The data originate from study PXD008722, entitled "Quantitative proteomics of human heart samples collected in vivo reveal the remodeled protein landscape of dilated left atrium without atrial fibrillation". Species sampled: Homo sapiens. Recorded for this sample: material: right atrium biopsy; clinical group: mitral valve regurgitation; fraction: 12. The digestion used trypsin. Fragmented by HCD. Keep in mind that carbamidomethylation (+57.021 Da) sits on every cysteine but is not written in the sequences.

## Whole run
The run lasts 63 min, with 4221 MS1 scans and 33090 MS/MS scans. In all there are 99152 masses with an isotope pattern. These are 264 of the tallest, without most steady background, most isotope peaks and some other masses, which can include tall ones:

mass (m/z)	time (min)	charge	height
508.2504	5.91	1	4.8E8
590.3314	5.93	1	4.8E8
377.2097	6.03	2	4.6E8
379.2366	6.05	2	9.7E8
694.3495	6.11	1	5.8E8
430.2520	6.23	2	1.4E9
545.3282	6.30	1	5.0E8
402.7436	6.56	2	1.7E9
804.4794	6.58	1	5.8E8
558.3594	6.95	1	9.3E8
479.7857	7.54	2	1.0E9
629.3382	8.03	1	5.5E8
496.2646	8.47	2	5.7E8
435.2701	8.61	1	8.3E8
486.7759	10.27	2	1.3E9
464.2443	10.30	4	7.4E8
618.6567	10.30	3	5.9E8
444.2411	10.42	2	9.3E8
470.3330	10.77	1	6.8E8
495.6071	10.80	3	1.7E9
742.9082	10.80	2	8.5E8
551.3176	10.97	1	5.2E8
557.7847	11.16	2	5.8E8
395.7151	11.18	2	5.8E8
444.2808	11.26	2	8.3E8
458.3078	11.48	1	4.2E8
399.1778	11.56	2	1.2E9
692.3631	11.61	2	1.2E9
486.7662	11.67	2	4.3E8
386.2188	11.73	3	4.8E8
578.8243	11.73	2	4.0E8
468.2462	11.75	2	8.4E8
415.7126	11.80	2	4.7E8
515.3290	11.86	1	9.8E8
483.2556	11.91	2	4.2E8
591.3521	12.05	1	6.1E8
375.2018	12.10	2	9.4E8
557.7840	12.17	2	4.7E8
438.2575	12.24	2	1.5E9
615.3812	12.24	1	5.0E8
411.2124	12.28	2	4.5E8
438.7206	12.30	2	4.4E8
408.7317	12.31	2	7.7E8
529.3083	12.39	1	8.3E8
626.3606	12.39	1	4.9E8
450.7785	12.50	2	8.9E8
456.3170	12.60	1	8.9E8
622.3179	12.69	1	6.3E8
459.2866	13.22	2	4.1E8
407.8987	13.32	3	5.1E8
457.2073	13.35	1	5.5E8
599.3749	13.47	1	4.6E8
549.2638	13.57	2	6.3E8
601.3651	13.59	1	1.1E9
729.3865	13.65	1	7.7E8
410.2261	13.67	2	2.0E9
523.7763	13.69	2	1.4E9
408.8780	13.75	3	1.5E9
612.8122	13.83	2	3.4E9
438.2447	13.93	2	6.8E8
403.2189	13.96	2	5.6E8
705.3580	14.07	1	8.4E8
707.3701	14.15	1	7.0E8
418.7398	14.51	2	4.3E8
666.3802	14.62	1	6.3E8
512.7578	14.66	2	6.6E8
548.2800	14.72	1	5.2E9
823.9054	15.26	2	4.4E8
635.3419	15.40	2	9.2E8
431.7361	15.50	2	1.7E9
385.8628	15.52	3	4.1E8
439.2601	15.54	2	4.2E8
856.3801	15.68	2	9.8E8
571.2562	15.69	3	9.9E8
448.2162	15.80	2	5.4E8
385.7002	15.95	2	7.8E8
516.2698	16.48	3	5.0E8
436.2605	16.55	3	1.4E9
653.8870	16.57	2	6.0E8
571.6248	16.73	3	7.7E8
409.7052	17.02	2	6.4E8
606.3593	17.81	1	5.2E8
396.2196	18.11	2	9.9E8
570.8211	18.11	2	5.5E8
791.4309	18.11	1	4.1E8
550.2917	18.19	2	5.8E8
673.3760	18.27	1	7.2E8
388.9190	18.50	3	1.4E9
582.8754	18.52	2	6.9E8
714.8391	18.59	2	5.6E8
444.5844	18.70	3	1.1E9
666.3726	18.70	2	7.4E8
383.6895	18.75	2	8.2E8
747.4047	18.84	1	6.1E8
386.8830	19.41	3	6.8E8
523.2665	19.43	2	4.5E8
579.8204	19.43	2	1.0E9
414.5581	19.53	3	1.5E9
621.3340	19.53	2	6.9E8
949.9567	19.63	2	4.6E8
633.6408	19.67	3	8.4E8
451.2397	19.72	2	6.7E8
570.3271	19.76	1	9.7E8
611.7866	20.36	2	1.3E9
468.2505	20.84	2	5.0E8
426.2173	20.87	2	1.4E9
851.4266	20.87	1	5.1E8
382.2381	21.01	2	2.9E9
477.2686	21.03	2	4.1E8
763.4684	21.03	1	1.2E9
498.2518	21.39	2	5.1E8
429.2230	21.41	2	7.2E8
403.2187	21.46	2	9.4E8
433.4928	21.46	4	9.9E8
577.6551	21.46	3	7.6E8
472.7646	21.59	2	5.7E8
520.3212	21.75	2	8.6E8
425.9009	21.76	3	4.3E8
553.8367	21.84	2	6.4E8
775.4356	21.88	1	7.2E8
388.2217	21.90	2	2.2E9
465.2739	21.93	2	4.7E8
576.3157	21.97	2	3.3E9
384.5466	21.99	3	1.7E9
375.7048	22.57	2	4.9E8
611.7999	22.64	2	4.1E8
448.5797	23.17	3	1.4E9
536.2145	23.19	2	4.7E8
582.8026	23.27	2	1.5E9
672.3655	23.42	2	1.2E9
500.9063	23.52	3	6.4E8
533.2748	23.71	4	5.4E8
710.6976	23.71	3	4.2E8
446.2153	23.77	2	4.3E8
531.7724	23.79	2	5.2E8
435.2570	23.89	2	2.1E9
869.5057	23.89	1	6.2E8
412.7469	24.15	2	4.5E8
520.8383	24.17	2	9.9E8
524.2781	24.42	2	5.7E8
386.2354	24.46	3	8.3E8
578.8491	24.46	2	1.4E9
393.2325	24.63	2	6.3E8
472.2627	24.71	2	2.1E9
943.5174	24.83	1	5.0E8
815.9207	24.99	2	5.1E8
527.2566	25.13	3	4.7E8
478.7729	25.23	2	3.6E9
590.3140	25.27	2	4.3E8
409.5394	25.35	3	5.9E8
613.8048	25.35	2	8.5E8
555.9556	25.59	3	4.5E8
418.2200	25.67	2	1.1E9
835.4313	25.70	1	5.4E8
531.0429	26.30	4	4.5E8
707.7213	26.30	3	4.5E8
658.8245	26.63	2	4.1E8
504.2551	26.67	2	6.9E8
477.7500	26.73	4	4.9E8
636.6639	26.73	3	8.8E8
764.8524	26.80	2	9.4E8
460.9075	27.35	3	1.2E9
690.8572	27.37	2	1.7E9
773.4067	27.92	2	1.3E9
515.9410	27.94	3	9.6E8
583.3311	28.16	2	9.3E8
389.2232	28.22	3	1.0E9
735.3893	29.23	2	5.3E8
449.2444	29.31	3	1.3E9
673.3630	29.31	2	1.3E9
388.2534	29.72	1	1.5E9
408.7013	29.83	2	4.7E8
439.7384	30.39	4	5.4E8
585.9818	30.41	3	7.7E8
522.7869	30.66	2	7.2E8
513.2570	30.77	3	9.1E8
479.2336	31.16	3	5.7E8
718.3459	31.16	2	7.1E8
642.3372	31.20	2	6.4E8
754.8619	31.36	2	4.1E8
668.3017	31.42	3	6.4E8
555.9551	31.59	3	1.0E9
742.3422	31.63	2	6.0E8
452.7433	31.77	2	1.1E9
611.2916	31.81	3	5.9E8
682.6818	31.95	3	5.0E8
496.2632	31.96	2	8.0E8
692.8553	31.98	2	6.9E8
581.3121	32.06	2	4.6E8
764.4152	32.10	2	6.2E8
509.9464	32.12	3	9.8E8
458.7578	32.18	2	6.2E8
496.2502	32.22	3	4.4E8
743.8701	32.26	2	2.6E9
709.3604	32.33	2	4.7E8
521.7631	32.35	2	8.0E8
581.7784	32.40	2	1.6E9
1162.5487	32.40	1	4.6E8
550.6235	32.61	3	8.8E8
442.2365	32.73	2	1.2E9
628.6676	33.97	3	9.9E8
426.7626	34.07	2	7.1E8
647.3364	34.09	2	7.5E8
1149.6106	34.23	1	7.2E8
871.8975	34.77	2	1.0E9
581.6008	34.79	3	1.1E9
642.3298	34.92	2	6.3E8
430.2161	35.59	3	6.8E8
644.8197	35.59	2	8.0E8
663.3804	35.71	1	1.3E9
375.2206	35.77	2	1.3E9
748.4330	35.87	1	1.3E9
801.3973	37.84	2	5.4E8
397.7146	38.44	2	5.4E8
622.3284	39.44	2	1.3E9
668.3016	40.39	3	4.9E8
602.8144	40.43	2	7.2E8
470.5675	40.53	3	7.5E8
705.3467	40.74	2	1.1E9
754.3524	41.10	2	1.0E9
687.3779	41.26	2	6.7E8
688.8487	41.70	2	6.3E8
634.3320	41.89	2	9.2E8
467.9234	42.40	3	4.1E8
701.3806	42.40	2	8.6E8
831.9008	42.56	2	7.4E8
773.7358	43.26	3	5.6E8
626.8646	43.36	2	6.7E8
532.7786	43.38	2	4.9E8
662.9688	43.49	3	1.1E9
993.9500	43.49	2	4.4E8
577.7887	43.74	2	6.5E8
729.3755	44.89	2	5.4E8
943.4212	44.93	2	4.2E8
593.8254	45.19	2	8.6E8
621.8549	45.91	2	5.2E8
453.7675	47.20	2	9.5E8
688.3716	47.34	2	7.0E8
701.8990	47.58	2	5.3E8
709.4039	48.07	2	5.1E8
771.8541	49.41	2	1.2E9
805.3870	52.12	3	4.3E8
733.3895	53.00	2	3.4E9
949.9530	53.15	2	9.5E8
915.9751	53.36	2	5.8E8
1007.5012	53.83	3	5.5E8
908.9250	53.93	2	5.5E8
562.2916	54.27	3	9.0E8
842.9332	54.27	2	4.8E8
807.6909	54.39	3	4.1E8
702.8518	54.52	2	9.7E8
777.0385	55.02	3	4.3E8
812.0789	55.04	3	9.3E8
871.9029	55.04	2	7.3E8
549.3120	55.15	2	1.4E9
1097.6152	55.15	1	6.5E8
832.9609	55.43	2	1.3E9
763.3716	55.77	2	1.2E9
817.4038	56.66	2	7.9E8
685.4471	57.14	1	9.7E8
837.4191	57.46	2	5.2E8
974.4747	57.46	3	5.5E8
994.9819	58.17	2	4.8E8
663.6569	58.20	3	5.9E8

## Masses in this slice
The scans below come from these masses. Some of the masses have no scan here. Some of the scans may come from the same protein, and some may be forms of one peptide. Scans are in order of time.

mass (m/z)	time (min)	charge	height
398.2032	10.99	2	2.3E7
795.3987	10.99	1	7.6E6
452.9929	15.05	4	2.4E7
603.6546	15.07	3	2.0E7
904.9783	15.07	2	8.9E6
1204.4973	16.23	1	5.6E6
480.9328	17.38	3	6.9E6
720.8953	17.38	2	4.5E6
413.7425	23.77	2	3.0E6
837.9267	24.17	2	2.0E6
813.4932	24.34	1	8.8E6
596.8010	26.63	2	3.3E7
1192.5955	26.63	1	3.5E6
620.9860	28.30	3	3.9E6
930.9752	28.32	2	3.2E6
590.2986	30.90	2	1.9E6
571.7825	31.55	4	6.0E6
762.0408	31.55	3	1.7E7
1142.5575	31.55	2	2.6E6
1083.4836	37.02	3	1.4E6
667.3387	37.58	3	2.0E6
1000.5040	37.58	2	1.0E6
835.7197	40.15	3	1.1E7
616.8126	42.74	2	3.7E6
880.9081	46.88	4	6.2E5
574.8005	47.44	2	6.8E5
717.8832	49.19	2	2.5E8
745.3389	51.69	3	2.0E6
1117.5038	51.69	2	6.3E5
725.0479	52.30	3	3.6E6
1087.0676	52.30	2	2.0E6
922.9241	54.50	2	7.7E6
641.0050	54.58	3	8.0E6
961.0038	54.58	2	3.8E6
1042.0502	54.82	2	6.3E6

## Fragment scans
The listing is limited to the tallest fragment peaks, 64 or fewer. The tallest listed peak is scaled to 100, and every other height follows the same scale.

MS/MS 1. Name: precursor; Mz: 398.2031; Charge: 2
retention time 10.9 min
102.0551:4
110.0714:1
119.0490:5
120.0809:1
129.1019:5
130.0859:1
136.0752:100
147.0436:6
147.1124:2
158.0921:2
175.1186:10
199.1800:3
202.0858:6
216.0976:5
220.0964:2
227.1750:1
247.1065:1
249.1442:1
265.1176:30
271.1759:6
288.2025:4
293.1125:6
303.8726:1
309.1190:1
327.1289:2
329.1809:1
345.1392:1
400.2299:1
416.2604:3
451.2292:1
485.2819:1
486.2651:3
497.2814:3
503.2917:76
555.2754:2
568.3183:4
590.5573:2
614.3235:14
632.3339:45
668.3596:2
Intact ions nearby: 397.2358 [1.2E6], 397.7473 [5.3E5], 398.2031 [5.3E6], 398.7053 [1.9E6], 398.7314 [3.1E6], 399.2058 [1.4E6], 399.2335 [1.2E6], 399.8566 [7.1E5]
Peptide: YTGEGLR
Confidence: 0.85
Other candidates: n/a
From: Low-density lipoprotein receptor-related protein 6 (LRP6, O75581)
Explained peaks:
y1	175.12
y2	288.20
y6	632.33
b2	265.12
y1-NH3	158.09
y2-NH3	271.18
y6-H2O	614.32
b2-H2O	247.11
internal-TGEG	345.14
immonium E	102.06
immonium Y	136.08

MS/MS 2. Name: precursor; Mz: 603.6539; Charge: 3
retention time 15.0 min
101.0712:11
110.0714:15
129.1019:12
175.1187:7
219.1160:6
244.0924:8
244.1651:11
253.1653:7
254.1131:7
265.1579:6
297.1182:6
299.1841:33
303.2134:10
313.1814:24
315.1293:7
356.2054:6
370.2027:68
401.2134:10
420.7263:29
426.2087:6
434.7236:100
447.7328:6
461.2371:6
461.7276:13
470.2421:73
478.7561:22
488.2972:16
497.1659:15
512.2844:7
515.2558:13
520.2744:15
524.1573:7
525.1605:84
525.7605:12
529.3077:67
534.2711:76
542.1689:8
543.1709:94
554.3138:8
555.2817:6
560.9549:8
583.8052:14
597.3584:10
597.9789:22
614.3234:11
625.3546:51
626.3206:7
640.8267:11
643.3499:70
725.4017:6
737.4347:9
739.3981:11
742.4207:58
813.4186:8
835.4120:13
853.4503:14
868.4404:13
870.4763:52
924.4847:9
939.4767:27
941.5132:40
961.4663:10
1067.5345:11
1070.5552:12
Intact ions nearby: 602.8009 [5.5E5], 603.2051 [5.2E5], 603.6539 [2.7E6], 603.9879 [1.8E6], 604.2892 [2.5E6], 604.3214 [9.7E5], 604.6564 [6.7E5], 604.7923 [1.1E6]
Peptide: LRAFHNEAQVNPERK
Confidence: 0.99
Other candidates: n/a
From: T-complex protein 1 subunit alpha (TCP1, P17987)
Explained peaks:
y2	303.21
y4	529.31
y4 2+	265.16
y5	643.35
y6	742.42
y7	870.48
y8	941.51
y9	1070.56
b4	488.30
b5	625.35
b5 2+	313.18
b6	739.40
b6 2+	370.20
b7	868.44
b7 2+	434.72
b8	939.48
b8 2+	470.24
b9	1067.53
b9 2+	534.27
b10 2+	583.81
b11 2+	640.83
y1-H2O	129.10
y4-NH3	512.28
y5-NH3	626.32
y7-NH3	853.45
y8-NH3	924.48
b2-NH3	253.17
b7-NH3 2+	426.21
b8-H2O 2+	461.24
b8-NH3 2+	461.73
b9-NH3 2+	525.76
a5	597.36
precursor-NH3 3+	597.98
internal-NE	244.09
internal-NEA-H2O	297.12
internal-NEA	315.13
immonium Q	101.07
immonium H	110.07

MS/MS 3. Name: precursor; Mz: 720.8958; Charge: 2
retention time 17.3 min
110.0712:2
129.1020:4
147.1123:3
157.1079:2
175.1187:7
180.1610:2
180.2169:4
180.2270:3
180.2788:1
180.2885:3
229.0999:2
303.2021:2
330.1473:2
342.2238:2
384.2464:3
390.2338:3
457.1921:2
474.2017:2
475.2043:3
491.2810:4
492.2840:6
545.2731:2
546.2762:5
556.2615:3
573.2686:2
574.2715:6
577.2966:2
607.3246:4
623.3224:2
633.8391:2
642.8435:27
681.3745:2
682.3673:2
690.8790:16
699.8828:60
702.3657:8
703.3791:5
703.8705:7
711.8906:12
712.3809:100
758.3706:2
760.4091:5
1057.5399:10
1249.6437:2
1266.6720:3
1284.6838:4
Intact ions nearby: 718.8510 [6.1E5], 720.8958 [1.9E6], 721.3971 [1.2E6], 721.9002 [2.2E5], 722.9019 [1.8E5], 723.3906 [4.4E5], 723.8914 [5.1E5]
Peptide: RARPAEVGGMQLR
Confidence: 0.99
Other candidates: n/a
From: Deoxyuridine 5'-triphosphate nucleotidohydrolase, mitochondrial (DUT, P33316)
Explained peaks:
y1	175.12
y7	760.41
y10	1057.54
y11 2+	607.32
y12	1284.68
y12 2+	642.84
b3	384.25
b6	681.37
b11 2+	577.30
b12	1266.67
b12 2+	633.84
y1-H2O	157.11
b12-NH3	1249.64
precursor-H2O 2+	711.89
precursor-NH3 2+	712.38

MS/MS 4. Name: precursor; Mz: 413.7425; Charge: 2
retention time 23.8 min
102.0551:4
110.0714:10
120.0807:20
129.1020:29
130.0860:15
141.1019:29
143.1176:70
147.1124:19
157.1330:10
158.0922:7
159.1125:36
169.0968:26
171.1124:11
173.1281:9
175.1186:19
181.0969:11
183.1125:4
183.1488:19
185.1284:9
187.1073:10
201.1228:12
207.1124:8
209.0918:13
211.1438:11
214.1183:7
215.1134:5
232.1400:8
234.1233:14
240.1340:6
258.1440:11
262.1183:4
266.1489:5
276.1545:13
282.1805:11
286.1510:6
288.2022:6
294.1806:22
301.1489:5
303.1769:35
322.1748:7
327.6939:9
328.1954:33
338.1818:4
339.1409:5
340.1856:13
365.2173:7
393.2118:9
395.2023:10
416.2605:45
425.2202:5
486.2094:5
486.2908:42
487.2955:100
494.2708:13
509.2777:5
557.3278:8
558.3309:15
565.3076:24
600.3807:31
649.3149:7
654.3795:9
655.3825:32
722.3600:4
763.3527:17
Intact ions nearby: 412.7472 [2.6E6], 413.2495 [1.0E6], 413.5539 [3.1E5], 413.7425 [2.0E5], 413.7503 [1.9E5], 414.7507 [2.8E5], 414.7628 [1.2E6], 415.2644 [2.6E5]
Peptide: EPLALAGR
Confidence: 0.99
Other candidates: n/a
From: Proline-rich basic protein 1 (PROB1, E7EW31)
Explained peaks:
y1	175.12
y2	232.14
y3	303.18
y4	416.26
y5	487.30
y6	600.38
b3	340.19
y1-NH3	158.09
y2-NH3	215.11
y3-NH3	286.15
b2-H2O	209.09
b3-H2O	322.17
b4-H2O	393.21
a1	102.06
internal-PLA	282.18

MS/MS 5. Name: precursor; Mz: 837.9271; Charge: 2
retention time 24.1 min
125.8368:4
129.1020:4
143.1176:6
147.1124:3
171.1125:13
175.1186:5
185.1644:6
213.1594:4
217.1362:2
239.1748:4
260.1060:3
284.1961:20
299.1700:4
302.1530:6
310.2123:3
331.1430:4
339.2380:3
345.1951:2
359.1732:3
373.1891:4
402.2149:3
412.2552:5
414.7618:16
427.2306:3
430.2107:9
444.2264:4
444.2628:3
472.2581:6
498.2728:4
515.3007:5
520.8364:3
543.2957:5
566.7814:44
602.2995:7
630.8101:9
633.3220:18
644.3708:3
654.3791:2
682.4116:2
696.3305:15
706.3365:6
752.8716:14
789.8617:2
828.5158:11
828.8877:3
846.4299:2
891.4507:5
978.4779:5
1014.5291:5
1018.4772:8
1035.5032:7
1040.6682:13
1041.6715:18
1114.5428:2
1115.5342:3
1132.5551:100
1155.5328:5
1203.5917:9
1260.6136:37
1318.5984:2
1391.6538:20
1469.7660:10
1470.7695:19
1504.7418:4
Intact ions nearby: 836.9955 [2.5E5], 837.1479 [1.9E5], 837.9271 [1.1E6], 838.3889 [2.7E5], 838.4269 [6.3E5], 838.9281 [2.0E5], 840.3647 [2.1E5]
Peptide: no reliable match

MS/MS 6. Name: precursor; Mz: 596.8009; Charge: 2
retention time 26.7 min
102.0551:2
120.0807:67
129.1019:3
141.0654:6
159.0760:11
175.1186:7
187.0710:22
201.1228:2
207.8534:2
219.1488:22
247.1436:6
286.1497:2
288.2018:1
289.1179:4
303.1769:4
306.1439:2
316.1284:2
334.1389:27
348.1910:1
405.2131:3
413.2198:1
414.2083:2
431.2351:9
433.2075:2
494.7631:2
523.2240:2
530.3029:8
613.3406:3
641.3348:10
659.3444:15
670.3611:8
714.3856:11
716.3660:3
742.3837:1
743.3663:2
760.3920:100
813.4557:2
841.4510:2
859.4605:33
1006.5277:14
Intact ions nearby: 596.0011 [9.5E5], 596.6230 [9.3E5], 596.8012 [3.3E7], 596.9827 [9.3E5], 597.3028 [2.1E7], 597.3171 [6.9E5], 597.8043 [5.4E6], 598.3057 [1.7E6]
Peptide: GEFVTT[+27.9949]VQQR
Confidence: 0.90
Other candidates: n/a
From: Malate dehydrogenase, cytoplasmic (MDH1, P40925)
Explained peaks:
y1	175.12
y2	303.18
y3	431.24
y4	530.30
y5	659.34
y6	760.39
y7	859.46
y8	1006.53
b2	187.07
b3	334.14
b4	433.21
y2-NH3	286.15
y3-NH3	414.21
y5-H2O	641.33
y6-H2O	742.38
y6-NH3	743.37
y7-H2O	841.45
y8-H2O 2+	494.76
b3-H2O	316.13
a2	159.08
a3	306.14
a4	405.21
internal-VT	201.12
internal-FV-CO	219.15
internal-FV	247.14
internal-FVT	348.19
immonium E	102.06
immonium F	120.08

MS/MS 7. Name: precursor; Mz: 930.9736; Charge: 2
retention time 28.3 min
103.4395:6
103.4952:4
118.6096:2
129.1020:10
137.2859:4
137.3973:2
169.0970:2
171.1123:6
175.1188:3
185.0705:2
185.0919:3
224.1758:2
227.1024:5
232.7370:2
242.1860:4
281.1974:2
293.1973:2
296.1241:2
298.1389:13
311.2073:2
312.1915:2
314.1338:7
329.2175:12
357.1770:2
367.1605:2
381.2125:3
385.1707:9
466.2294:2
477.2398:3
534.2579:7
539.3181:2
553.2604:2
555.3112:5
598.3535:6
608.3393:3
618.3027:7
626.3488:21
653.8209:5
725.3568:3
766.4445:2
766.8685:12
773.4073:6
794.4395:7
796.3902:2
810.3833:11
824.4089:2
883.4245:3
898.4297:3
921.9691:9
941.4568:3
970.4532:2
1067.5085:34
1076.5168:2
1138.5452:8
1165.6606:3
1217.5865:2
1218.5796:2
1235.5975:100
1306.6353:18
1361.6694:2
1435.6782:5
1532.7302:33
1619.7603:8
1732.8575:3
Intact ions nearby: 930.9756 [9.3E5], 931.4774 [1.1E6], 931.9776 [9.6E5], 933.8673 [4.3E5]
Peptide: KLSPEAPAPSSATFGSTGR
Confidence: 0.99
Other candidates: n/a
From: Proline-rich basic protein 1 (PROB1, E7EW31)
Explained peaks:
y1	175.12
y5	477.24
y7	725.36
y8	796.39
y9	883.42
y10	970.45
y11	1067.51
y11 2+	534.26
y12	1138.55
y13	1235.60
y13 2+	618.30
y14	1306.64
y14 2+	653.82
y15	1435.68
y16	1532.73
y16 2+	766.87
y17	1619.76
y17 2+	810.38
y18	1732.86
b2	242.19
b3	329.22
b5	555.31
b6	626.35
b8	794.44
y13-H2O	1217.59
y13-NH3	1218.58
b2-H2O	224.18
b3-H2O	311.21
b3-NH3	312.19
b6-H2O	608.34
a6	598.35
a8	766.44
precursor-H2O 2+	921.97
internal-AP	169.10
internal-SP	185.09
internal-PE	227.10
internal-SPE-H2O	296.12
internal-PEA	298.14
internal-SPE	314.13
internal-SPEA	385.17
internal-PEAPA	466.23

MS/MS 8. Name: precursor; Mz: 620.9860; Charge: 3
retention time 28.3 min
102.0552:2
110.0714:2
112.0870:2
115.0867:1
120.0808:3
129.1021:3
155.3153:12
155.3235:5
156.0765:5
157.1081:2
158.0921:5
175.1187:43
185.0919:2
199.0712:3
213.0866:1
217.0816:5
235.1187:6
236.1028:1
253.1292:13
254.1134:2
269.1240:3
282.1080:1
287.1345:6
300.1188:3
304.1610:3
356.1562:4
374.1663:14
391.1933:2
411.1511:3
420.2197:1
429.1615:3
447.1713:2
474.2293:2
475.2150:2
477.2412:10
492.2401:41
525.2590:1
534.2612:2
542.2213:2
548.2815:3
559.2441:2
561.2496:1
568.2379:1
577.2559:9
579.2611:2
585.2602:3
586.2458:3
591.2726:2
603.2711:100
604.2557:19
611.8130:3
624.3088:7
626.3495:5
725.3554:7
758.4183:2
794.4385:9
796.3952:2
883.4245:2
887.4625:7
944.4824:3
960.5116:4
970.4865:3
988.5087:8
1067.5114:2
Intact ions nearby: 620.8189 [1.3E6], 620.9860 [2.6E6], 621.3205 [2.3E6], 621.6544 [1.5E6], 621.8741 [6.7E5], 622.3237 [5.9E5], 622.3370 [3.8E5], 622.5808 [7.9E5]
Same neutral mass as scan 7, in a different charge state and at about the same time. Shared peaks include scan 7's b8, y1, y5, y7, y8, y9, y11 and y11 2+.
Peptide: KLSPEAPAPSSATFGSTGR
Confidence: 0.99
Other candidates: n/a
From: Proline-rich basic protein 1 (PROB1, E7EW31)
Explained peaks:
y1	175.12
y4	420.22
y5	477.24
y6	624.31
y7	725.36
y8	796.40
y9	883.42
y11	1067.51
y11 2+	534.26
b6	626.35
b8	794.44
y1-H2O	157.11
y1-NH3	158.09
y11-H2O 2+	525.26
b10-H2O	960.51
internal-PSSATF	591.27
immonium E	102.06
immonium R-NH3	112.09
immonium F	120.08

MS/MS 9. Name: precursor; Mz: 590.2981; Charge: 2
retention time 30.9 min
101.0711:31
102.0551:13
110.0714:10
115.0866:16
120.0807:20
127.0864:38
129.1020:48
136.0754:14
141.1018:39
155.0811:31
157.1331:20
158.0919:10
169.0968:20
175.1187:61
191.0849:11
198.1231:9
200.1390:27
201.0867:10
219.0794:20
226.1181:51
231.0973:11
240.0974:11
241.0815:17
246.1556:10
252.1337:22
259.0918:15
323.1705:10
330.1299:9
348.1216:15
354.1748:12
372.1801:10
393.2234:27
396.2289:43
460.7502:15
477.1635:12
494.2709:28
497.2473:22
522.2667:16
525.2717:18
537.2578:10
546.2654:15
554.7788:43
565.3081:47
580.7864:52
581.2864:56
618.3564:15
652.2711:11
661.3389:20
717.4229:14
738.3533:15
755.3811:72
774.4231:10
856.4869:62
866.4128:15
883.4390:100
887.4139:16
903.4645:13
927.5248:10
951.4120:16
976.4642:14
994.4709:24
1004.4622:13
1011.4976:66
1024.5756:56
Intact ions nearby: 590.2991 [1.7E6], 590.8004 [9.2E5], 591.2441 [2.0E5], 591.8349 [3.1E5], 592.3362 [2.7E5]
Peptide: APQQW[+3.9949]ATFAR
Confidence: 0.90
Other candidates: n/a
From: Large ribosomal subunit protein uL13m (MRPL13, Q9BYD1)
Explained peaks:
y1	175.12
y2	246.16
y3	393.22
y4	494.27
y5	565.31
y6	755.38
y7	883.44
y8	1011.50
y9 2+	554.78
b2	169.10
y1-NH3	158.09
y6-NH3	738.35
y7-NH3	866.41
y8-NH3	994.47
y8-H2O 2+	497.25
y9-NH3 2+	546.27
a2	141.10
precursor-H2O 2+	581.29
internal-PQ-CO	198.12
internal-PQ	226.12
internal-PQQ	354.17
immonium Q	101.07
immonium F	120.08

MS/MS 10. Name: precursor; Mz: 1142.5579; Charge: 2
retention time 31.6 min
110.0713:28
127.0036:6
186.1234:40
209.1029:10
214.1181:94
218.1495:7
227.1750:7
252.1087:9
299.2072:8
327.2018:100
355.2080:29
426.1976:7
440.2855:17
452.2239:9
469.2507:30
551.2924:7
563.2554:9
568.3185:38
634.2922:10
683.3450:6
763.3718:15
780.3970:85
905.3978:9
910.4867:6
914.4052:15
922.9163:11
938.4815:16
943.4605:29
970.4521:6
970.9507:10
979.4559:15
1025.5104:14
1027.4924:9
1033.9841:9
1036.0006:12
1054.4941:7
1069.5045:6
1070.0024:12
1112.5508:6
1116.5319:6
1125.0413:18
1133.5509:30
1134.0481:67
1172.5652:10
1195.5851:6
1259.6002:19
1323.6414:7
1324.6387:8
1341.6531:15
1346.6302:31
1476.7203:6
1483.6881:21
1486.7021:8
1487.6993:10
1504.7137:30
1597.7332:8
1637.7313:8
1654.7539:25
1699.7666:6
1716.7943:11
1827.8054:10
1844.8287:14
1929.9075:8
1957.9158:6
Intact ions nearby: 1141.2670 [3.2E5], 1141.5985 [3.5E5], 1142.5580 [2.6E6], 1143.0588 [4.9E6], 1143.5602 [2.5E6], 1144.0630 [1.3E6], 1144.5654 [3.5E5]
Peptide: NVIIW[+3.9949]GNHSSTQYPDVNHAK
Confidence: 0.90
Other candidates: n/a
From: Malate dehydrogenase, cytoplasmic (MDH1, P40925)
Explained peaks:
y2	218.15
y3	355.21
y4	469.25
y5	568.32
y6	683.35
y7	780.40
y8	943.46
y10	1172.57
y11	1259.60
y12	1346.63
y13	1483.69
y14	1597.73
y15	1654.75
y16	1844.83
y16 2+	922.92
y17	1957.92
y17 2+	979.46
y18 2+	1036.00
b2	214.12
b3	327.20
b4	440.29
b8	938.48
b9	1025.51
b10	1112.55
b12	1341.65
b13	1504.71
b15	1716.79
b17	1929.91
b18 2+	1033.98
b19 2+	1069.50
y4-NH3	452.22
y5-NH3	551.29
y7-NH3	763.37
y9-NH3	1054.49
y15-NH3	1637.73
y16-NH3	1827.81
y16-NH3 2+	914.41
y17-H2O 2+	970.45
y17-NH3 2+	970.95
y18-NH3 2+	1027.49
b11-H2O	1195.59
b12-H2O	1323.64
b13-H2O	1486.70
b13-NH3	1487.70
b15-NH3	1699.77
a2	186.12
a3	299.21
a8	910.49
a13	1476.72
precursor-H2O 2+	1133.55
precursor-NH3 2+	1134.05
internal-HA	209.10
internal-II	227.18
internal-NH	252.11
internal-PDVN	426.20
internal-PDVNH	563.26
internal-PDVNHA	634.29
immonium H	110.07
b19 2+ 13C	1070.00
b12-H2O 13C	1324.64

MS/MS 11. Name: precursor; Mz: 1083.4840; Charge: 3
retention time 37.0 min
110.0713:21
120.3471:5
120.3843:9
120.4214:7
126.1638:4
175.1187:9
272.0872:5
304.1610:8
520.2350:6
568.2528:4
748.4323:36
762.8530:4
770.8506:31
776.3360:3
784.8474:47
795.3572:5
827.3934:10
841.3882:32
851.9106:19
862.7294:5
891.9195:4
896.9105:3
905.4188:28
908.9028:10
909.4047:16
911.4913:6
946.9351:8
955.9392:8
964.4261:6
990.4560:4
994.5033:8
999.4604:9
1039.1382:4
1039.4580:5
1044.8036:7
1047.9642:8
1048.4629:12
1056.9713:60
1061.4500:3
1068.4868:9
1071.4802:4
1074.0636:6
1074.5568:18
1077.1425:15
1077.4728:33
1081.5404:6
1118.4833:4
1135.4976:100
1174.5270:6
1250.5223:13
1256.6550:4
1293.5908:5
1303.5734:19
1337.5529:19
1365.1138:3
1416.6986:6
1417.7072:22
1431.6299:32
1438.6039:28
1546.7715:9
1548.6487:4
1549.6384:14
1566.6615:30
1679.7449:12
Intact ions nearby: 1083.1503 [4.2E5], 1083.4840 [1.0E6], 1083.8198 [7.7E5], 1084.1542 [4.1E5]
Peptide: DSSASVDNRELEQHIQTSDPENFQSEER with an M+1 precursor
Confidence: 0.99
Other candidates: n/a
From: Ubiquitin carboxyl-terminal hydrolase 47 (USP47, Q96K76)
Explained peaks:
y1	175.12
y2	304.16
y4	520.24
y6	795.36
y7	909.40
y9	1135.50
y9 2+	568.25
y10	1250.52
y11	1337.55
y12	1438.60
y13	1566.66
y14	1679.74
y15 2+	908.90
y21 2+	1293.59
y27 3+	1044.80
b10	1061.45
b11	1174.53
b12	1303.57
b13	1431.63
b14 2+	784.85
b15 2+	841.39
b16 2+	905.42
b17 2+	955.94
b18 2+	999.46
b19 2+	1056.97
y13-H2O	1548.65
y13-NH3	1549.64
y16-NH3 2+	964.43
b3-H2O	272.09
b14-NH3 2+	776.34
b16-NH3 2+	896.91
b17-H2O 2+	946.94
b18-H2O 2+	990.46
b19-H2O 2+	1047.96
b19-NH3 2+	1048.46
precursor-H2O 3+	1077.14
precursor-NH3 3+	1077.47
immonium H	110.07

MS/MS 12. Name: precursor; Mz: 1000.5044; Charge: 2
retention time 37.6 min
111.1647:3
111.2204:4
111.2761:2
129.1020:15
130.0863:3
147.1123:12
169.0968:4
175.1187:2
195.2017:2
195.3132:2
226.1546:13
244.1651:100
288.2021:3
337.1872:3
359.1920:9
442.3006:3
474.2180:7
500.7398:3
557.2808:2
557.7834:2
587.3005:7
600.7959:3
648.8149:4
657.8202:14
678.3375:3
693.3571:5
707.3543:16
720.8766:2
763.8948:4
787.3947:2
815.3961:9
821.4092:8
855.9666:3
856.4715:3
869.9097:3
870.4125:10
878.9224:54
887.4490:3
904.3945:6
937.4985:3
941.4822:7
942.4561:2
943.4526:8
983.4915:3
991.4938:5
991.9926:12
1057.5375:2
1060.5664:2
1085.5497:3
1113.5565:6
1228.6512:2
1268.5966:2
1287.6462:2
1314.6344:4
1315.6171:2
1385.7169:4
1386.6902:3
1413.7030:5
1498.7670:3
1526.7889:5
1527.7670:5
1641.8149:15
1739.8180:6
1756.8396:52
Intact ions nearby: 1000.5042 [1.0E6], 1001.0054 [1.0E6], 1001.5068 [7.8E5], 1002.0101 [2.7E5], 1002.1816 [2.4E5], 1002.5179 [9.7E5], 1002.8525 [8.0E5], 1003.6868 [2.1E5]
Peptide: RLTFCHQGLSNVLDDPK
Confidence: 0.99
Other candidates: n/a
From: Dipeptidyl peptidase 9 (DPP9, Q86TI2)
Explained peaks:
y1	147.11
y2	244.17
y3	359.19
y4	474.22
y5	587.30
y8	887.45
b5	678.34
b6	815.40
b7	943.45
b8 2+	500.74
b9	1113.56
b9 2+	557.28
b10 2+	600.80
b11	1314.63
b11 2+	657.82
b12	1413.70
b12 2+	707.35
b13	1526.79
b13 2+	763.89
b14	1641.81
b14 2+	821.41
b15	1756.84
b15 2+	878.92
y1-H2O	129.10
y1-NH3	130.09
y2-H2O	226.15
y8-NH3	870.41
b11-H2O 2+	648.81
b15-NH3	1739.82
b15-H2O 2+	869.91
precursor-H2O 2+	991.49
precursor-NH3 2+	991.99
b9 2+ 13C	557.78

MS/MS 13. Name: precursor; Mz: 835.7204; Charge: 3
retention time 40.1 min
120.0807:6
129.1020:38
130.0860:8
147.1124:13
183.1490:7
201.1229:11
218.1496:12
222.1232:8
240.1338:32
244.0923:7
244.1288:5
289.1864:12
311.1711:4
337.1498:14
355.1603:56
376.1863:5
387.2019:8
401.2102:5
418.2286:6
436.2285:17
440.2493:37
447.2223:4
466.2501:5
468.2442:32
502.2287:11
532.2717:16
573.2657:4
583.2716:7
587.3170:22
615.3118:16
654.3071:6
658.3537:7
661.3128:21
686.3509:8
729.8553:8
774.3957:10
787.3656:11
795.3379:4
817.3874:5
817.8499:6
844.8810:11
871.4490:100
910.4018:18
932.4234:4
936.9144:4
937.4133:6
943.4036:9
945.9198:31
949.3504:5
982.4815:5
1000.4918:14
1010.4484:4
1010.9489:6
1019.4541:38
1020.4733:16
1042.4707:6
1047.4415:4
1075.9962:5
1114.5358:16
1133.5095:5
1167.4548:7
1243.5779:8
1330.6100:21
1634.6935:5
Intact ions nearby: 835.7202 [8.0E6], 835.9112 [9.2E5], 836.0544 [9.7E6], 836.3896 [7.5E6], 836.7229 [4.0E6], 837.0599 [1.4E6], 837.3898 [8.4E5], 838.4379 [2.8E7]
Peptide: [-17.0265]-QKDIFAMDDKSENEPIENEAAK
Confidence: 0.99
Other candidates: n/a
From: Succinate--CoA ligase [GDP-forming] subunit beta, mitochondrial (SUCLG2, Q96I99)
Explained peaks:
y1	147.11
y2	218.15
y3	289.19
y4	418.23
y5	532.27
y6	661.31
y7	774.40
y8	871.45
y8 2+	436.23
y9	1000.49
y10	1114.54
y11	1243.58
y12	1330.61
y13 2+	729.86
y14 2+	787.37
y15 2+	844.88
y16 2+	910.40
y17 2+	945.92
y18 2+	1019.45
y19 2+	1076.00
y20 2+	1133.51
b2	240.13
b3	355.16
b4	468.24
b5	615.31
b6	686.35
b7	817.39
b8	932.42
b9	1047.44
b14	1634.69
b14 2+	817.85
y1-H2O	129.10
y1-NH3	130.09
y2-NH3	201.12
y9-H2O	982.48
y17-H2O 2+	936.91
y17-NH3 2+	937.41
y18-H2O 2+	1010.45
y18-NH3 2+	1010.95
b2-H2O	222.12
b3-H2O	337.15
a4	440.25
a5	587.32
a6	658.35
internal-EN	244.09
internal-KD	244.13
internal-DIF	376.19
internal-DIFA	447.22
internal-PIENE	583.27
internal-PIENEA	654.31
immonium F	120.08

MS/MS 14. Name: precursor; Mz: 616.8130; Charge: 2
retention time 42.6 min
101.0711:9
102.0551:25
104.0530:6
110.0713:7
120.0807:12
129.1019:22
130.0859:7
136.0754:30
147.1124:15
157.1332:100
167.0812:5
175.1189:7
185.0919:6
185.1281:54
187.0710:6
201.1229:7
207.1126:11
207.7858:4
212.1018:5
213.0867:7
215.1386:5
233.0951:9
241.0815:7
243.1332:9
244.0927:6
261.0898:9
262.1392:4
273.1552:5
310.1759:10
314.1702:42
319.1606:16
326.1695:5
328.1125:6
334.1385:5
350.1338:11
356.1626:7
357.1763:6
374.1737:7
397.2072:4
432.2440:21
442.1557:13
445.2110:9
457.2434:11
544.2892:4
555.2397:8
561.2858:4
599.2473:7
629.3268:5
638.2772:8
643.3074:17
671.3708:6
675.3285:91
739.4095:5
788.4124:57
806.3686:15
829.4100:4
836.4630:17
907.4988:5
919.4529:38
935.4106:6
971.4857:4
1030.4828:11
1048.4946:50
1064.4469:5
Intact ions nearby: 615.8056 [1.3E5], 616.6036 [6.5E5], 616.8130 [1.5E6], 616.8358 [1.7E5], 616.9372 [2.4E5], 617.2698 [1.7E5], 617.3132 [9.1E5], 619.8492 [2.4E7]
Peptide: ELAIDNIMGEK
Confidence: 0.60
Other candidates: n/a
From: Protein Aster-B (GRAMD1B, Q3KR37), if the peptide is right
Explained peaks:
y1	147.11
y7	806.37
y8	919.45
b2	243.13
b3	314.17
y1-H2O	129.10
y1-NH3	130.09
a1	102.06
a2	215.14
immonium M	104.05
Probable second peptide in the scan: NPDDITQEEYGEFYK, 3+, precursor 616.60. Ions: b2 212.10, y2 310.18, b4 442.16, y3 457.24, b5 555.24, y5 643.31, y7 935.41, y8 1064.45

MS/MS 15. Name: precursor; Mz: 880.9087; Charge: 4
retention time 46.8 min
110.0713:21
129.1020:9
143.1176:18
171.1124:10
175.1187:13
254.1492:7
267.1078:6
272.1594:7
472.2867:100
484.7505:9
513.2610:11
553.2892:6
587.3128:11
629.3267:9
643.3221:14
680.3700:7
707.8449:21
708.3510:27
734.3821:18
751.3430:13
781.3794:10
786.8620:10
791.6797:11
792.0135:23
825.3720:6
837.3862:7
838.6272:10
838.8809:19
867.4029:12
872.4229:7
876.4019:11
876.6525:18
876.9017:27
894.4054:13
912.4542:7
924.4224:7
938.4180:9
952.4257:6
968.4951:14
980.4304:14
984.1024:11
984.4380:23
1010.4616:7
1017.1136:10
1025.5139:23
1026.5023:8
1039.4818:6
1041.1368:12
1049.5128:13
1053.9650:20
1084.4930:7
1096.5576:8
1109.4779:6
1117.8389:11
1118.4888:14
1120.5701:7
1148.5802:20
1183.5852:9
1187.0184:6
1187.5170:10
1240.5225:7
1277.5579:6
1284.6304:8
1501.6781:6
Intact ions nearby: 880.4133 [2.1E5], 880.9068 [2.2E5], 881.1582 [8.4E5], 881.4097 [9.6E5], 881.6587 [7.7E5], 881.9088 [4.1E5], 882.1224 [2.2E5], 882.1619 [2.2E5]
Peptide: GLTEGLHGFHVHEFGDNTAGCTSAGPHFN[+0.9840]PLSR
Confidence: 0.99
Other candidates: n/a
From: Superoxide dismutase [Cu-Zn] (SOD1, P00441)
Explained peaks:
y1	175.12
y4	472.29
y5	587.31
y6	734.38
y8	968.50
y8 2+	484.75
y9	1025.51
y9 2+	513.26
y10	1096.56
y11	1183.59
y12	1284.63
y14	1501.68
y14 2+	751.34
y15 2+	786.86
y16 2+	837.39
y17 2+	894.41
y19 2+	980.43
y20 2+	1053.97
y21 2+	1118.49
y22 2+	1187.02
y22 3+	791.68
y26 3+	938.42
y27 3+	984.10
b2	171.11
b3	272.16
b9	912.45
b10	1049.51
b11	1148.58
b12 2+	643.32
b13 2+	707.84
b14 2+	781.38
b16 2+	867.40
b17 2+	924.42
b19 2+	1010.46
b29 3+	1017.11
y21-H2O 2+	1109.48
b3-H2O	254.15
a2	143.12
precursor-H2O 4+	876.40
precursor-NH3 4+	876.65
internal-HE	267.11
immonium H	110.07
b13 2+ 13C	708.35
y22 3+ 13C	792.01
precursor-NH3 4+ 13C	876.90
y27 3+ 13C	984.44
y22 2+ 13C	1187.52

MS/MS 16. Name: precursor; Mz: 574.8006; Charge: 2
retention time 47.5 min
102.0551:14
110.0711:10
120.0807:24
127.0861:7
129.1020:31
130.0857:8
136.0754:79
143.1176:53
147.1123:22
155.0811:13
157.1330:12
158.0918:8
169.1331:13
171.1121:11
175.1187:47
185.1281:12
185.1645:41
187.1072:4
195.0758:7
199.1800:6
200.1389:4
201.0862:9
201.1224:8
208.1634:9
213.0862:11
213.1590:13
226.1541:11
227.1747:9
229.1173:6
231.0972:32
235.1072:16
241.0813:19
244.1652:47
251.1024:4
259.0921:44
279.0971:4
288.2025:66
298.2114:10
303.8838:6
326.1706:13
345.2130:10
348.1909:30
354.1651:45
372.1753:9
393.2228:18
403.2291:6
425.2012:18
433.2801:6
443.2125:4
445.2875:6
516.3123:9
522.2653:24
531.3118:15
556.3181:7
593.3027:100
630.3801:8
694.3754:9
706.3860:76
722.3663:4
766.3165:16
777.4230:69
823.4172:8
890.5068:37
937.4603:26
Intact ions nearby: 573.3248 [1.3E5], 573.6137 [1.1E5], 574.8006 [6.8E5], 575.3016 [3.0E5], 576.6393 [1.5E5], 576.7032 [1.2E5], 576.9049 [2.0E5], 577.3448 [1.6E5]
Peptide: EQ[+0.9840]LAIAEFAR
Confidence: 0.98
Other candidates: n/a
From: T-complex protein 1 subunit alpha (TCP1, P17987)
Explained peaks:
y1	175.12
y3	393.22
y4	522.27
y5	593.30
y6	706.39
y7	777.42
y8	890.51
b2	259.09
b3	372.18
b4	443.21
y1-NH3	158.09
b2-H2O	241.08
b3-H2O	354.17
b4-H2O	425.20
a1	102.06
a2	231.10
internal-LA-CO	157.13
internal-LA	185.13
internal-AE	201.09
internal-LAI	298.21
immonium F	120.08

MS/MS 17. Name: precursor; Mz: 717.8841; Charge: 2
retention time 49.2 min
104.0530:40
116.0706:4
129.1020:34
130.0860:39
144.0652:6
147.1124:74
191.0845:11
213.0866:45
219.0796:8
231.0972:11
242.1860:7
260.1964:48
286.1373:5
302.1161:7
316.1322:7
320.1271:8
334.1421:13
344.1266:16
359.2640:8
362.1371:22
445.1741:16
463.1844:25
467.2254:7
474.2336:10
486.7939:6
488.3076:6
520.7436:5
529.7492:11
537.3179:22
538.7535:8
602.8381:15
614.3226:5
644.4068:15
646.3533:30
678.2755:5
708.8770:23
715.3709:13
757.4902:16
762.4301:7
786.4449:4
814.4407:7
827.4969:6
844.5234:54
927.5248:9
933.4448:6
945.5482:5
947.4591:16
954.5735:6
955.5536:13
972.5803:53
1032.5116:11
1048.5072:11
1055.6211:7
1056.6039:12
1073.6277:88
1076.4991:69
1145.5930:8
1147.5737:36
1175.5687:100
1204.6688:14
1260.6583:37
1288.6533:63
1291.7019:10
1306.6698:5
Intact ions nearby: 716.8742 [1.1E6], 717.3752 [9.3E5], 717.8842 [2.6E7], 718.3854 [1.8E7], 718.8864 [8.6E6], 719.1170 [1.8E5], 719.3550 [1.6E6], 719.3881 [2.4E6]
Peptide: [+42.0106]-TSMTQSLREVIK
Confidence: 0.99
Other candidates: n/a
From: Acyl-coenzyme A thioesterase 13 (ACOT13, Q9NPJ3)
Explained peaks:
y1	147.11
y2	260.20
y3	359.26
y4	488.31
y5	644.41
y6	757.49
y7	844.52
y8	972.58
y8 2+	486.79
y9	1073.63
y9 2+	537.32
y10	1204.67
y10 2+	602.84
y11	1291.70
y11 2+	646.35
b1	144.07
b2	231.10
b3	362.14
b4	463.18
b6	678.28
b8	947.46
b8 2+	474.23
b9	1076.50
b9 2+	538.75
b10	1175.57
b11	1288.65
y1-H2O	129.10
y1-NH3	130.09
y2-H2O	242.19
y7-NH3	827.50
y8-H2O	954.57
y8-NH3	955.55
y9-H2O	1055.62
y9-NH3	1056.60
b2-H2O	213.09
b3-H2O	344.13
b4-H2O	445.17
b9-H2O 2+	529.75
a1	116.07
a3	334.14
a9	1048.51
a10	1147.57
a11	1260.66
precursor-H2O 2+	708.88
internal-SM-CO	191.08
internal-SM	219.08
internal-SMT-H2O	302.12
internal-SMT	320.13
immonium M	104.05

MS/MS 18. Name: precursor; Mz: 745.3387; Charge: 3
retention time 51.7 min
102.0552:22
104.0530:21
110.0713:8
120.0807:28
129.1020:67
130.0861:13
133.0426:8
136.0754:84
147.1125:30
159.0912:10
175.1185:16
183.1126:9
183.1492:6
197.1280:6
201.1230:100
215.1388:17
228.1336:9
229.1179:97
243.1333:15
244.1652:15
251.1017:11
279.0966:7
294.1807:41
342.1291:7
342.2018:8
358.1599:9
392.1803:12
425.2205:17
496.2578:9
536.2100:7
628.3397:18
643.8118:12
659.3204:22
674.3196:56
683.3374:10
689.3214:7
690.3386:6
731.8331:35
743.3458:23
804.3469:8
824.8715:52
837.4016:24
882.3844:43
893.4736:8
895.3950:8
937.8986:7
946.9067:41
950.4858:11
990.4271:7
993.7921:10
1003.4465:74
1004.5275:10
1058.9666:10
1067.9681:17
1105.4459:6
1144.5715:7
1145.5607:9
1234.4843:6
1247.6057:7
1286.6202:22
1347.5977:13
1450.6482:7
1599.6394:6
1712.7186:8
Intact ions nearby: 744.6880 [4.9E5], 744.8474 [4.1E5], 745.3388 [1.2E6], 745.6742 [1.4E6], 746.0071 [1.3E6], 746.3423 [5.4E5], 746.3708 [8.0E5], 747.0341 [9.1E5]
Peptide: VELEDWN[+0.9840]GRTSTADYAMFK
Confidence: 0.98
Other candidates: n/a
From: Fibrinogen gamma chain (FGG, P02679)
Explained peaks:
y1	147.11
y2	294.18
y3	425.22
y4	496.26
y5	659.32
y12 2+	674.32
y13 2+	731.83
y14 2+	824.87
y15 2+	882.38
y16 2+	946.91
y17 2+	1003.45
y18 2+	1067.97
b2	229.12
b3	342.20
y1-H2O	129.10
y1-NH3	130.09
y16-H2O 2+	937.90
y18-H2O 2+	1058.97
a2	201.12
internal-EL-CO	215.14
internal-EL	243.13
internal-DY-CO	251.10
internal-DY	279.10
internal-LED	358.16
immonium E	102.06
immonium M	104.05
immonium F	120.08
immonium Y	136.08
immonium W	159.09

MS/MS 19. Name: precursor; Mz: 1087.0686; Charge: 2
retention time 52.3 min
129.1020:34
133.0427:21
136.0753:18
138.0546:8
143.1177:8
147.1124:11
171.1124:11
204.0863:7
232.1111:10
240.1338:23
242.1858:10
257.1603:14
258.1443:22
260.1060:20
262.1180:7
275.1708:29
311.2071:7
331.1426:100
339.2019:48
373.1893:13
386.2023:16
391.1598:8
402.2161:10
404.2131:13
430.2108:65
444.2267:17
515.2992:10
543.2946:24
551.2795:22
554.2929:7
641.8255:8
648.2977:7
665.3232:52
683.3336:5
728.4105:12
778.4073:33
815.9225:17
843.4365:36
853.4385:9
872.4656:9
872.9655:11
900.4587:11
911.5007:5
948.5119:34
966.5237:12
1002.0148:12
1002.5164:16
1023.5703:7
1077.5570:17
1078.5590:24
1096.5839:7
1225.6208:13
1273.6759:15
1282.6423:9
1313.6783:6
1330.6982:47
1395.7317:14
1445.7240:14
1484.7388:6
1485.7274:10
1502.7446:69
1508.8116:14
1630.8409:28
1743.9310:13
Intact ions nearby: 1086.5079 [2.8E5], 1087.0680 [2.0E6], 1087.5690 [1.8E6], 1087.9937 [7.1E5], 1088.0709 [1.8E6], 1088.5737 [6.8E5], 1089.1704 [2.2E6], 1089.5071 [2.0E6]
Peptide: AVCVLKGDGPVQ[+0.9840]GIINFEQK
Confidence: 0.99
Other candidates: n/a
From: Superoxide dismutase [Cu-Zn] (SOD1, P00441)
Explained peaks:
y1	147.11
y2	275.17
y3	404.21
y4	551.28
y5	665.32
y6	778.41
y8	948.51
y9	1077.56
y11	1273.68
y12	1330.70
y13	1445.72
y14	1502.74
y15	1630.84
y15 2+	815.92
y16	1743.93
y16 2+	872.47
y18 2+	1002.01
b2	171.11
b3	331.14
b4	430.21
b5	543.29
b7	728.41
b8	843.44
b9	900.46
b11	1096.58
b12	1225.62
b13	1282.64
b13 2+	641.83
b14	1395.73
b15	1508.81
y1-H2O	129.10
y2-H2O	257.16
y2-NH3	258.14
y3-H2O	386.20
y5-NH3	648.30
y12-NH3	1313.68
y14-H2O	1484.74
y14-NH3	1485.73
a2	143.12
a4	402.22
a5	515.30
precursor-NH3 2+	1078.56
internal-VC-CO	232.11
internal-LK	242.19
internal-VC	260.11
internal-NF	262.12
internal-CVL	373.19
internal-NFE	391.16
immonium C(cam)	133.04
y16 2+ 13C	872.97
y18 2+ 13C	1002.52

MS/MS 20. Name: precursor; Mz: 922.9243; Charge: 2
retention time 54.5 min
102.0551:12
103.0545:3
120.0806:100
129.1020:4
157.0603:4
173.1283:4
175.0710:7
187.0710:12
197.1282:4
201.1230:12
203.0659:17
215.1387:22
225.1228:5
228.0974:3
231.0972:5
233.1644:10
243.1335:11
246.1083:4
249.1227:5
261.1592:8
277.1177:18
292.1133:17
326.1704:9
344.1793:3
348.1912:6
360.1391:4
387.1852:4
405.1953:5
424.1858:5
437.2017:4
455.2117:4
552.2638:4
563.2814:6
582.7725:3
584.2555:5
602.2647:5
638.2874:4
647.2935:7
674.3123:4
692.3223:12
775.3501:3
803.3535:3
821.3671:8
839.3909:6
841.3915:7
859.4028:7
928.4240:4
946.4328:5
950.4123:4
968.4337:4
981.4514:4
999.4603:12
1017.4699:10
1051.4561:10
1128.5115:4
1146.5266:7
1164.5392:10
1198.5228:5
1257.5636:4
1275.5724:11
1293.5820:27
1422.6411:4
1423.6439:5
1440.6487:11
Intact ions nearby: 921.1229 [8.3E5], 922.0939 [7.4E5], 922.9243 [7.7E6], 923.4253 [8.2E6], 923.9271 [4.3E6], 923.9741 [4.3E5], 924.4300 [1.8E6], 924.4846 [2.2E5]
Peptide: ELTEEKESAFEFLSS[+27.9949]A
Confidence: 0.75
Other candidates: ELTEEKESAFEFLS[+27.9949]SA [0.15]
Localization is not certain.
From: Malate dehydrogenase, cytoplasmic (MDH1, P40925)
Explained peaks (first sequence):
y3	292.11
y4	405.20
y5	552.26
b2	243.13
b3	344.18
b5	602.26
b7	859.40
b8	946.43
b9	1017.47
b10	1164.54
b10 2+	582.77
b11	1293.58
b11 2+	647.29
b12	1440.65
y2-H2O	187.07
y4-H2O	387.19
y9-H2O	968.43
b2-H2O	225.12
b3-H2O	326.17
b4-H2O	455.21
b5-H2O	584.26
b7-H2O	841.39
b8-H2O	928.42
b9-H2O	999.46
b10-H2O	1146.53
b11-H2O	1275.57
b11-H2O 2+	638.29
b12-H2O	1422.64
a1	102.06
a2	215.14
internal-LS-CO	173.13
internal-SS[+27.9949]-CO	175.07
internal-LS	201.12
internal-SS[+27.9949]	203.07
internal-TE	231.10
internal-FL-CO	233.16
internal-FE-CO	249.12
internal-FL	261.16
internal-FE	277.12
internal-FLS	348.19
internal-TEE	360.14
internal-FEF	424.19
immonium F	120.08
b12-H2O 13C	1423.64

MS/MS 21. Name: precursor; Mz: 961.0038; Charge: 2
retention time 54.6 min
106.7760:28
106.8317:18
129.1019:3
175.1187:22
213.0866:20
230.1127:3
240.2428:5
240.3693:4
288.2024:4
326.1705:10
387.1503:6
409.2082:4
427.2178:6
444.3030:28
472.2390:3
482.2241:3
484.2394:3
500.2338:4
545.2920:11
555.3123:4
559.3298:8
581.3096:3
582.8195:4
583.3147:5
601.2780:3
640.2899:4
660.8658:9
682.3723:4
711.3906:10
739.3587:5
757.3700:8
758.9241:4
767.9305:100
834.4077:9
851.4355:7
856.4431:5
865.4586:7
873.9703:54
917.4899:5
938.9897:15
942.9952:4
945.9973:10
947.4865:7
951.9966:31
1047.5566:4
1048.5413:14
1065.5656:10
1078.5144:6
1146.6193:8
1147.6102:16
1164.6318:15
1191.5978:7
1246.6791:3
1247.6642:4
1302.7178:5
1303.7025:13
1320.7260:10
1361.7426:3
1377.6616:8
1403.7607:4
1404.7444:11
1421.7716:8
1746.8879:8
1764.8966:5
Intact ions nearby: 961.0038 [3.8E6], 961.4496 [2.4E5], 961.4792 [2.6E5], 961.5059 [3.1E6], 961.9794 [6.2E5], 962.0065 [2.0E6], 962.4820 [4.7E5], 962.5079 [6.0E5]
Peptide: SSPDLTGVVTIYEDLRR
Confidence: 0.99
Other candidates: n/a
From: Target of Myb1 membrane trafficking protein (TOM1, O60784)
Explained peaks:
y1	175.12
y3	444.30
y4	559.33
y6	851.44
y8	1065.57
y9	1164.63
y9 2+	582.82
y11	1320.73
y11 2+	660.87
y12	1421.77
y12 2+	711.39
y13 2+	767.93
y15 2+	873.97
y16 2+	917.49
b4	387.15
b5	500.23
b6	601.28
b8	757.37
b9	856.44
b16	1746.89
y6-NH3	834.41
y7-NH3	947.49
y8-H2O	1047.56
y8-NH3	1048.54
y9-H2O	1146.62
y9-NH3	1147.61
y10-NH3	1246.68
y11-H2O	1302.72
y11-NH3	1303.70
y12-H2O	1403.76
y12-NH3	1404.74
y13-H2O 2+	758.92
y15-NH3 2+	865.46
b5-H2O	482.22
b7-H2O	640.29
b8-H2O	739.36
a5	472.24
precursor-H2O 2+	952.00
internal-PD	213.09
internal-PDL	326.17
internal-PDLT	427.22
internal-PDLTG	484.24

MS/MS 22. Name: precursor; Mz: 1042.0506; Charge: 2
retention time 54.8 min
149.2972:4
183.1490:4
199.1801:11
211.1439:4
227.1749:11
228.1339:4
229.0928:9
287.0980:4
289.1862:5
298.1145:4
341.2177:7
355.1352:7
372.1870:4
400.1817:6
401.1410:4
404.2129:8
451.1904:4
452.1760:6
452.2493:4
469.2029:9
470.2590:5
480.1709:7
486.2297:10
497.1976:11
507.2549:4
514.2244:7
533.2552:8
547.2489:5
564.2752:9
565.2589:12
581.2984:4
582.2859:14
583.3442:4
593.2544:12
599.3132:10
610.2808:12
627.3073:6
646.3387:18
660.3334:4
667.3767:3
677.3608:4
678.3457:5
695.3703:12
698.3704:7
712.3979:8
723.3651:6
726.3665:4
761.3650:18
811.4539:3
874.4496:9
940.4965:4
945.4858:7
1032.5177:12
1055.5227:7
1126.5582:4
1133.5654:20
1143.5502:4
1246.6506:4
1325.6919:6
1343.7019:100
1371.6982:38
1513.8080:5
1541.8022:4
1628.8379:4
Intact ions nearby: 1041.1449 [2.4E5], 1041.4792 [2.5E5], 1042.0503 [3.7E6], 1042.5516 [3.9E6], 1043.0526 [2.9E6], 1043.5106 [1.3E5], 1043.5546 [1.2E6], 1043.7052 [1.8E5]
Peptide: ILNNS[+27.9949]GLPITSAIDLEDAAK
Confidence: 0.45
Other candidates: n/a
From: Succinate--CoA ligase [GDP-forming] subunit beta, mitochondrial (SUCLG2, Q96I99), if the peptide is right
Explained peaks:
y3	289.19
y4	404.21
y5	533.26
y6	646.34
y7	761.37
y8	874.45
y9	945.49
y10	1032.52
y11	1133.57
y12	1246.65
y13	1343.70
y15	1513.81
y16	1628.84
b2	227.17
b3	341.22
b6	627.31
y13-H2O	1325.69
b6-NH3	610.28
b7-NH3	723.37
a2	199.18
a6	599.31
internal-LP-CO	183.15
internal-LP	211.14
internal-LN	228.13
internal-NN	229.09
internal-NS[+27.9949]G	287.10
internal-NS[+27.9949]GL	400.18
internal-NNS[+27.9949]G	401.14
internal-PITSA	470.26
internal-PITSAI	583.34

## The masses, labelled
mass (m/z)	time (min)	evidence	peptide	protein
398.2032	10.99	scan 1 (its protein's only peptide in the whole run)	YTGEGLR	LRP6 (rests on one peptide)
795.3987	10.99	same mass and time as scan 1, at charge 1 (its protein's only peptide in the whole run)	YTGEGLR	LRP6 (rests on one peptide)
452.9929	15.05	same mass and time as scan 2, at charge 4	LRAFHNEAQVNPERK	TCP1
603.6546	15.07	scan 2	LRAFHNEAQVNPERK	TCP1
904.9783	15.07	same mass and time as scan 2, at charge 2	LRAFHNEAQVNPERK	TCP1
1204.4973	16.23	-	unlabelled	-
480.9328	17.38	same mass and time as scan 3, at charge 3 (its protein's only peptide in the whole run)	RARPAEVGGMQLR	DUT (rests on one peptide)
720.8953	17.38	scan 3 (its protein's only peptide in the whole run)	RARPAEVGGMQLR	DUT (rests on one peptide)
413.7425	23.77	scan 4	EPLALAGR	PROB1
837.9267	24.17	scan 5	unlabelled	-
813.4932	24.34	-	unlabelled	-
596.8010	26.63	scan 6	GEFVTT[+27.9949]VQQR	MDH1
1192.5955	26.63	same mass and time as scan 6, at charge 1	GEFVTT[+27.9949]VQQR	MDH1
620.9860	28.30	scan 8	KLSPEAPAPSSATFGSTGR	PROB1
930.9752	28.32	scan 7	KLSPEAPAPSSATFGSTGR	PROB1
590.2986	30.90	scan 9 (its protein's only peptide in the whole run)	APQQW[+3.9949]ATFAR	MRPL13 (rests on one peptide)
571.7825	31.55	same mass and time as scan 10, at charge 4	NVIIW[+3.9949]GNHSSTQYPDVNHAK	MDH1
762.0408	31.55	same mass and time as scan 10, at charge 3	NVIIW[+3.9949]GNHSSTQYPDVNHAK	MDH1
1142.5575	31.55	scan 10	NVIIW[+3.9949]GNHSSTQYPDVNHAK	MDH1
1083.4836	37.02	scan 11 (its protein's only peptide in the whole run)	DSSASVDNRELEQHIQTSDPENFQSEER with an M+1 precursor	USP47 (rests on one peptide)
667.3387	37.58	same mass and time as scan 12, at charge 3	RLTFCHQGLSNVLDDPK	DPP9
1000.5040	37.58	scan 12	RLTFCHQGLSNVLDDPK	DPP9
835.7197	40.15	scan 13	[-17.0265]-QKDIFAMDDKSENEPIENEAAK	SUCLG2
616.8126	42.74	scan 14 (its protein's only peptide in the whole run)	ELAIDNIMGEK (uncertain)	GRAMD1B, if the peptide is right (rests on one peptide)
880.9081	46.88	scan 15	GLTEGLHGFHVHEFGDNTAGCTSAGPHFN[+0.9840]PLSR	SOD1
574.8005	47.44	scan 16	EQ[+0.9840]LAIAEFAR	TCP1
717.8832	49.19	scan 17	[+42.0106]-TSMTQSLREVIK	ACOT13
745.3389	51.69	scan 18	VELEDWN[+0.9840]GRTSTADYAMFK	FGG
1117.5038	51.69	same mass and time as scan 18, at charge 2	VELEDWN[+0.9840]GRTSTADYAMFK	FGG
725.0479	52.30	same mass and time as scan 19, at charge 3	AVCVLKGDGPVQ[+0.9840]GIINFEQK	SOD1
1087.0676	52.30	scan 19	AVCVLKGDGPVQ[+0.9840]GIINFEQK	SOD1
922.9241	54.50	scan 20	ELTEEKESAFEFLSS[+27.9949]A (site uncertain)	MDH1
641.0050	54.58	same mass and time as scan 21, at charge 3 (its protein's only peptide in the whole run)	SSPDLTGVVTIYEDLRR	TOM1 (rests on one peptide)
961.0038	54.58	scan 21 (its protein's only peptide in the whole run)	SSPDLTGVVTIYEDLRR	TOM1 (rests on one peptide)
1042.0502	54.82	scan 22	ILNNS[+27.9949]GLPITSAIDLEDAAK (only a guess)	SUCLG2, if the peptide is right

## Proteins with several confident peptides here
- Scans 2 and 16: 2 peptides of T-complex protein 1 subunit alpha (TCP1, P17987). These scans cover residues 434-443 and 467-481 of its 556 residues.
- Scans 4, 7 and 8: 2 peptides of Proline-rich basic protein 1 (PROB1, E7EW31). These scans cover residues 258-276 and 838-845 of its 1015 residues.
- Scans 6, 10 and 20: 3 peptides of Malate dehydrogenase, cytoplasmic (MDH1, P40925). These scans cover residues 180-199, 221-230 and 319-334 of its 334 residues.
- Scans 15 and 19: 2 peptides of Superoxide dismutase [Cu-Zn] (SOD1, P00441). These scans cover residues 5-24 and 38-70 of its 154 residues.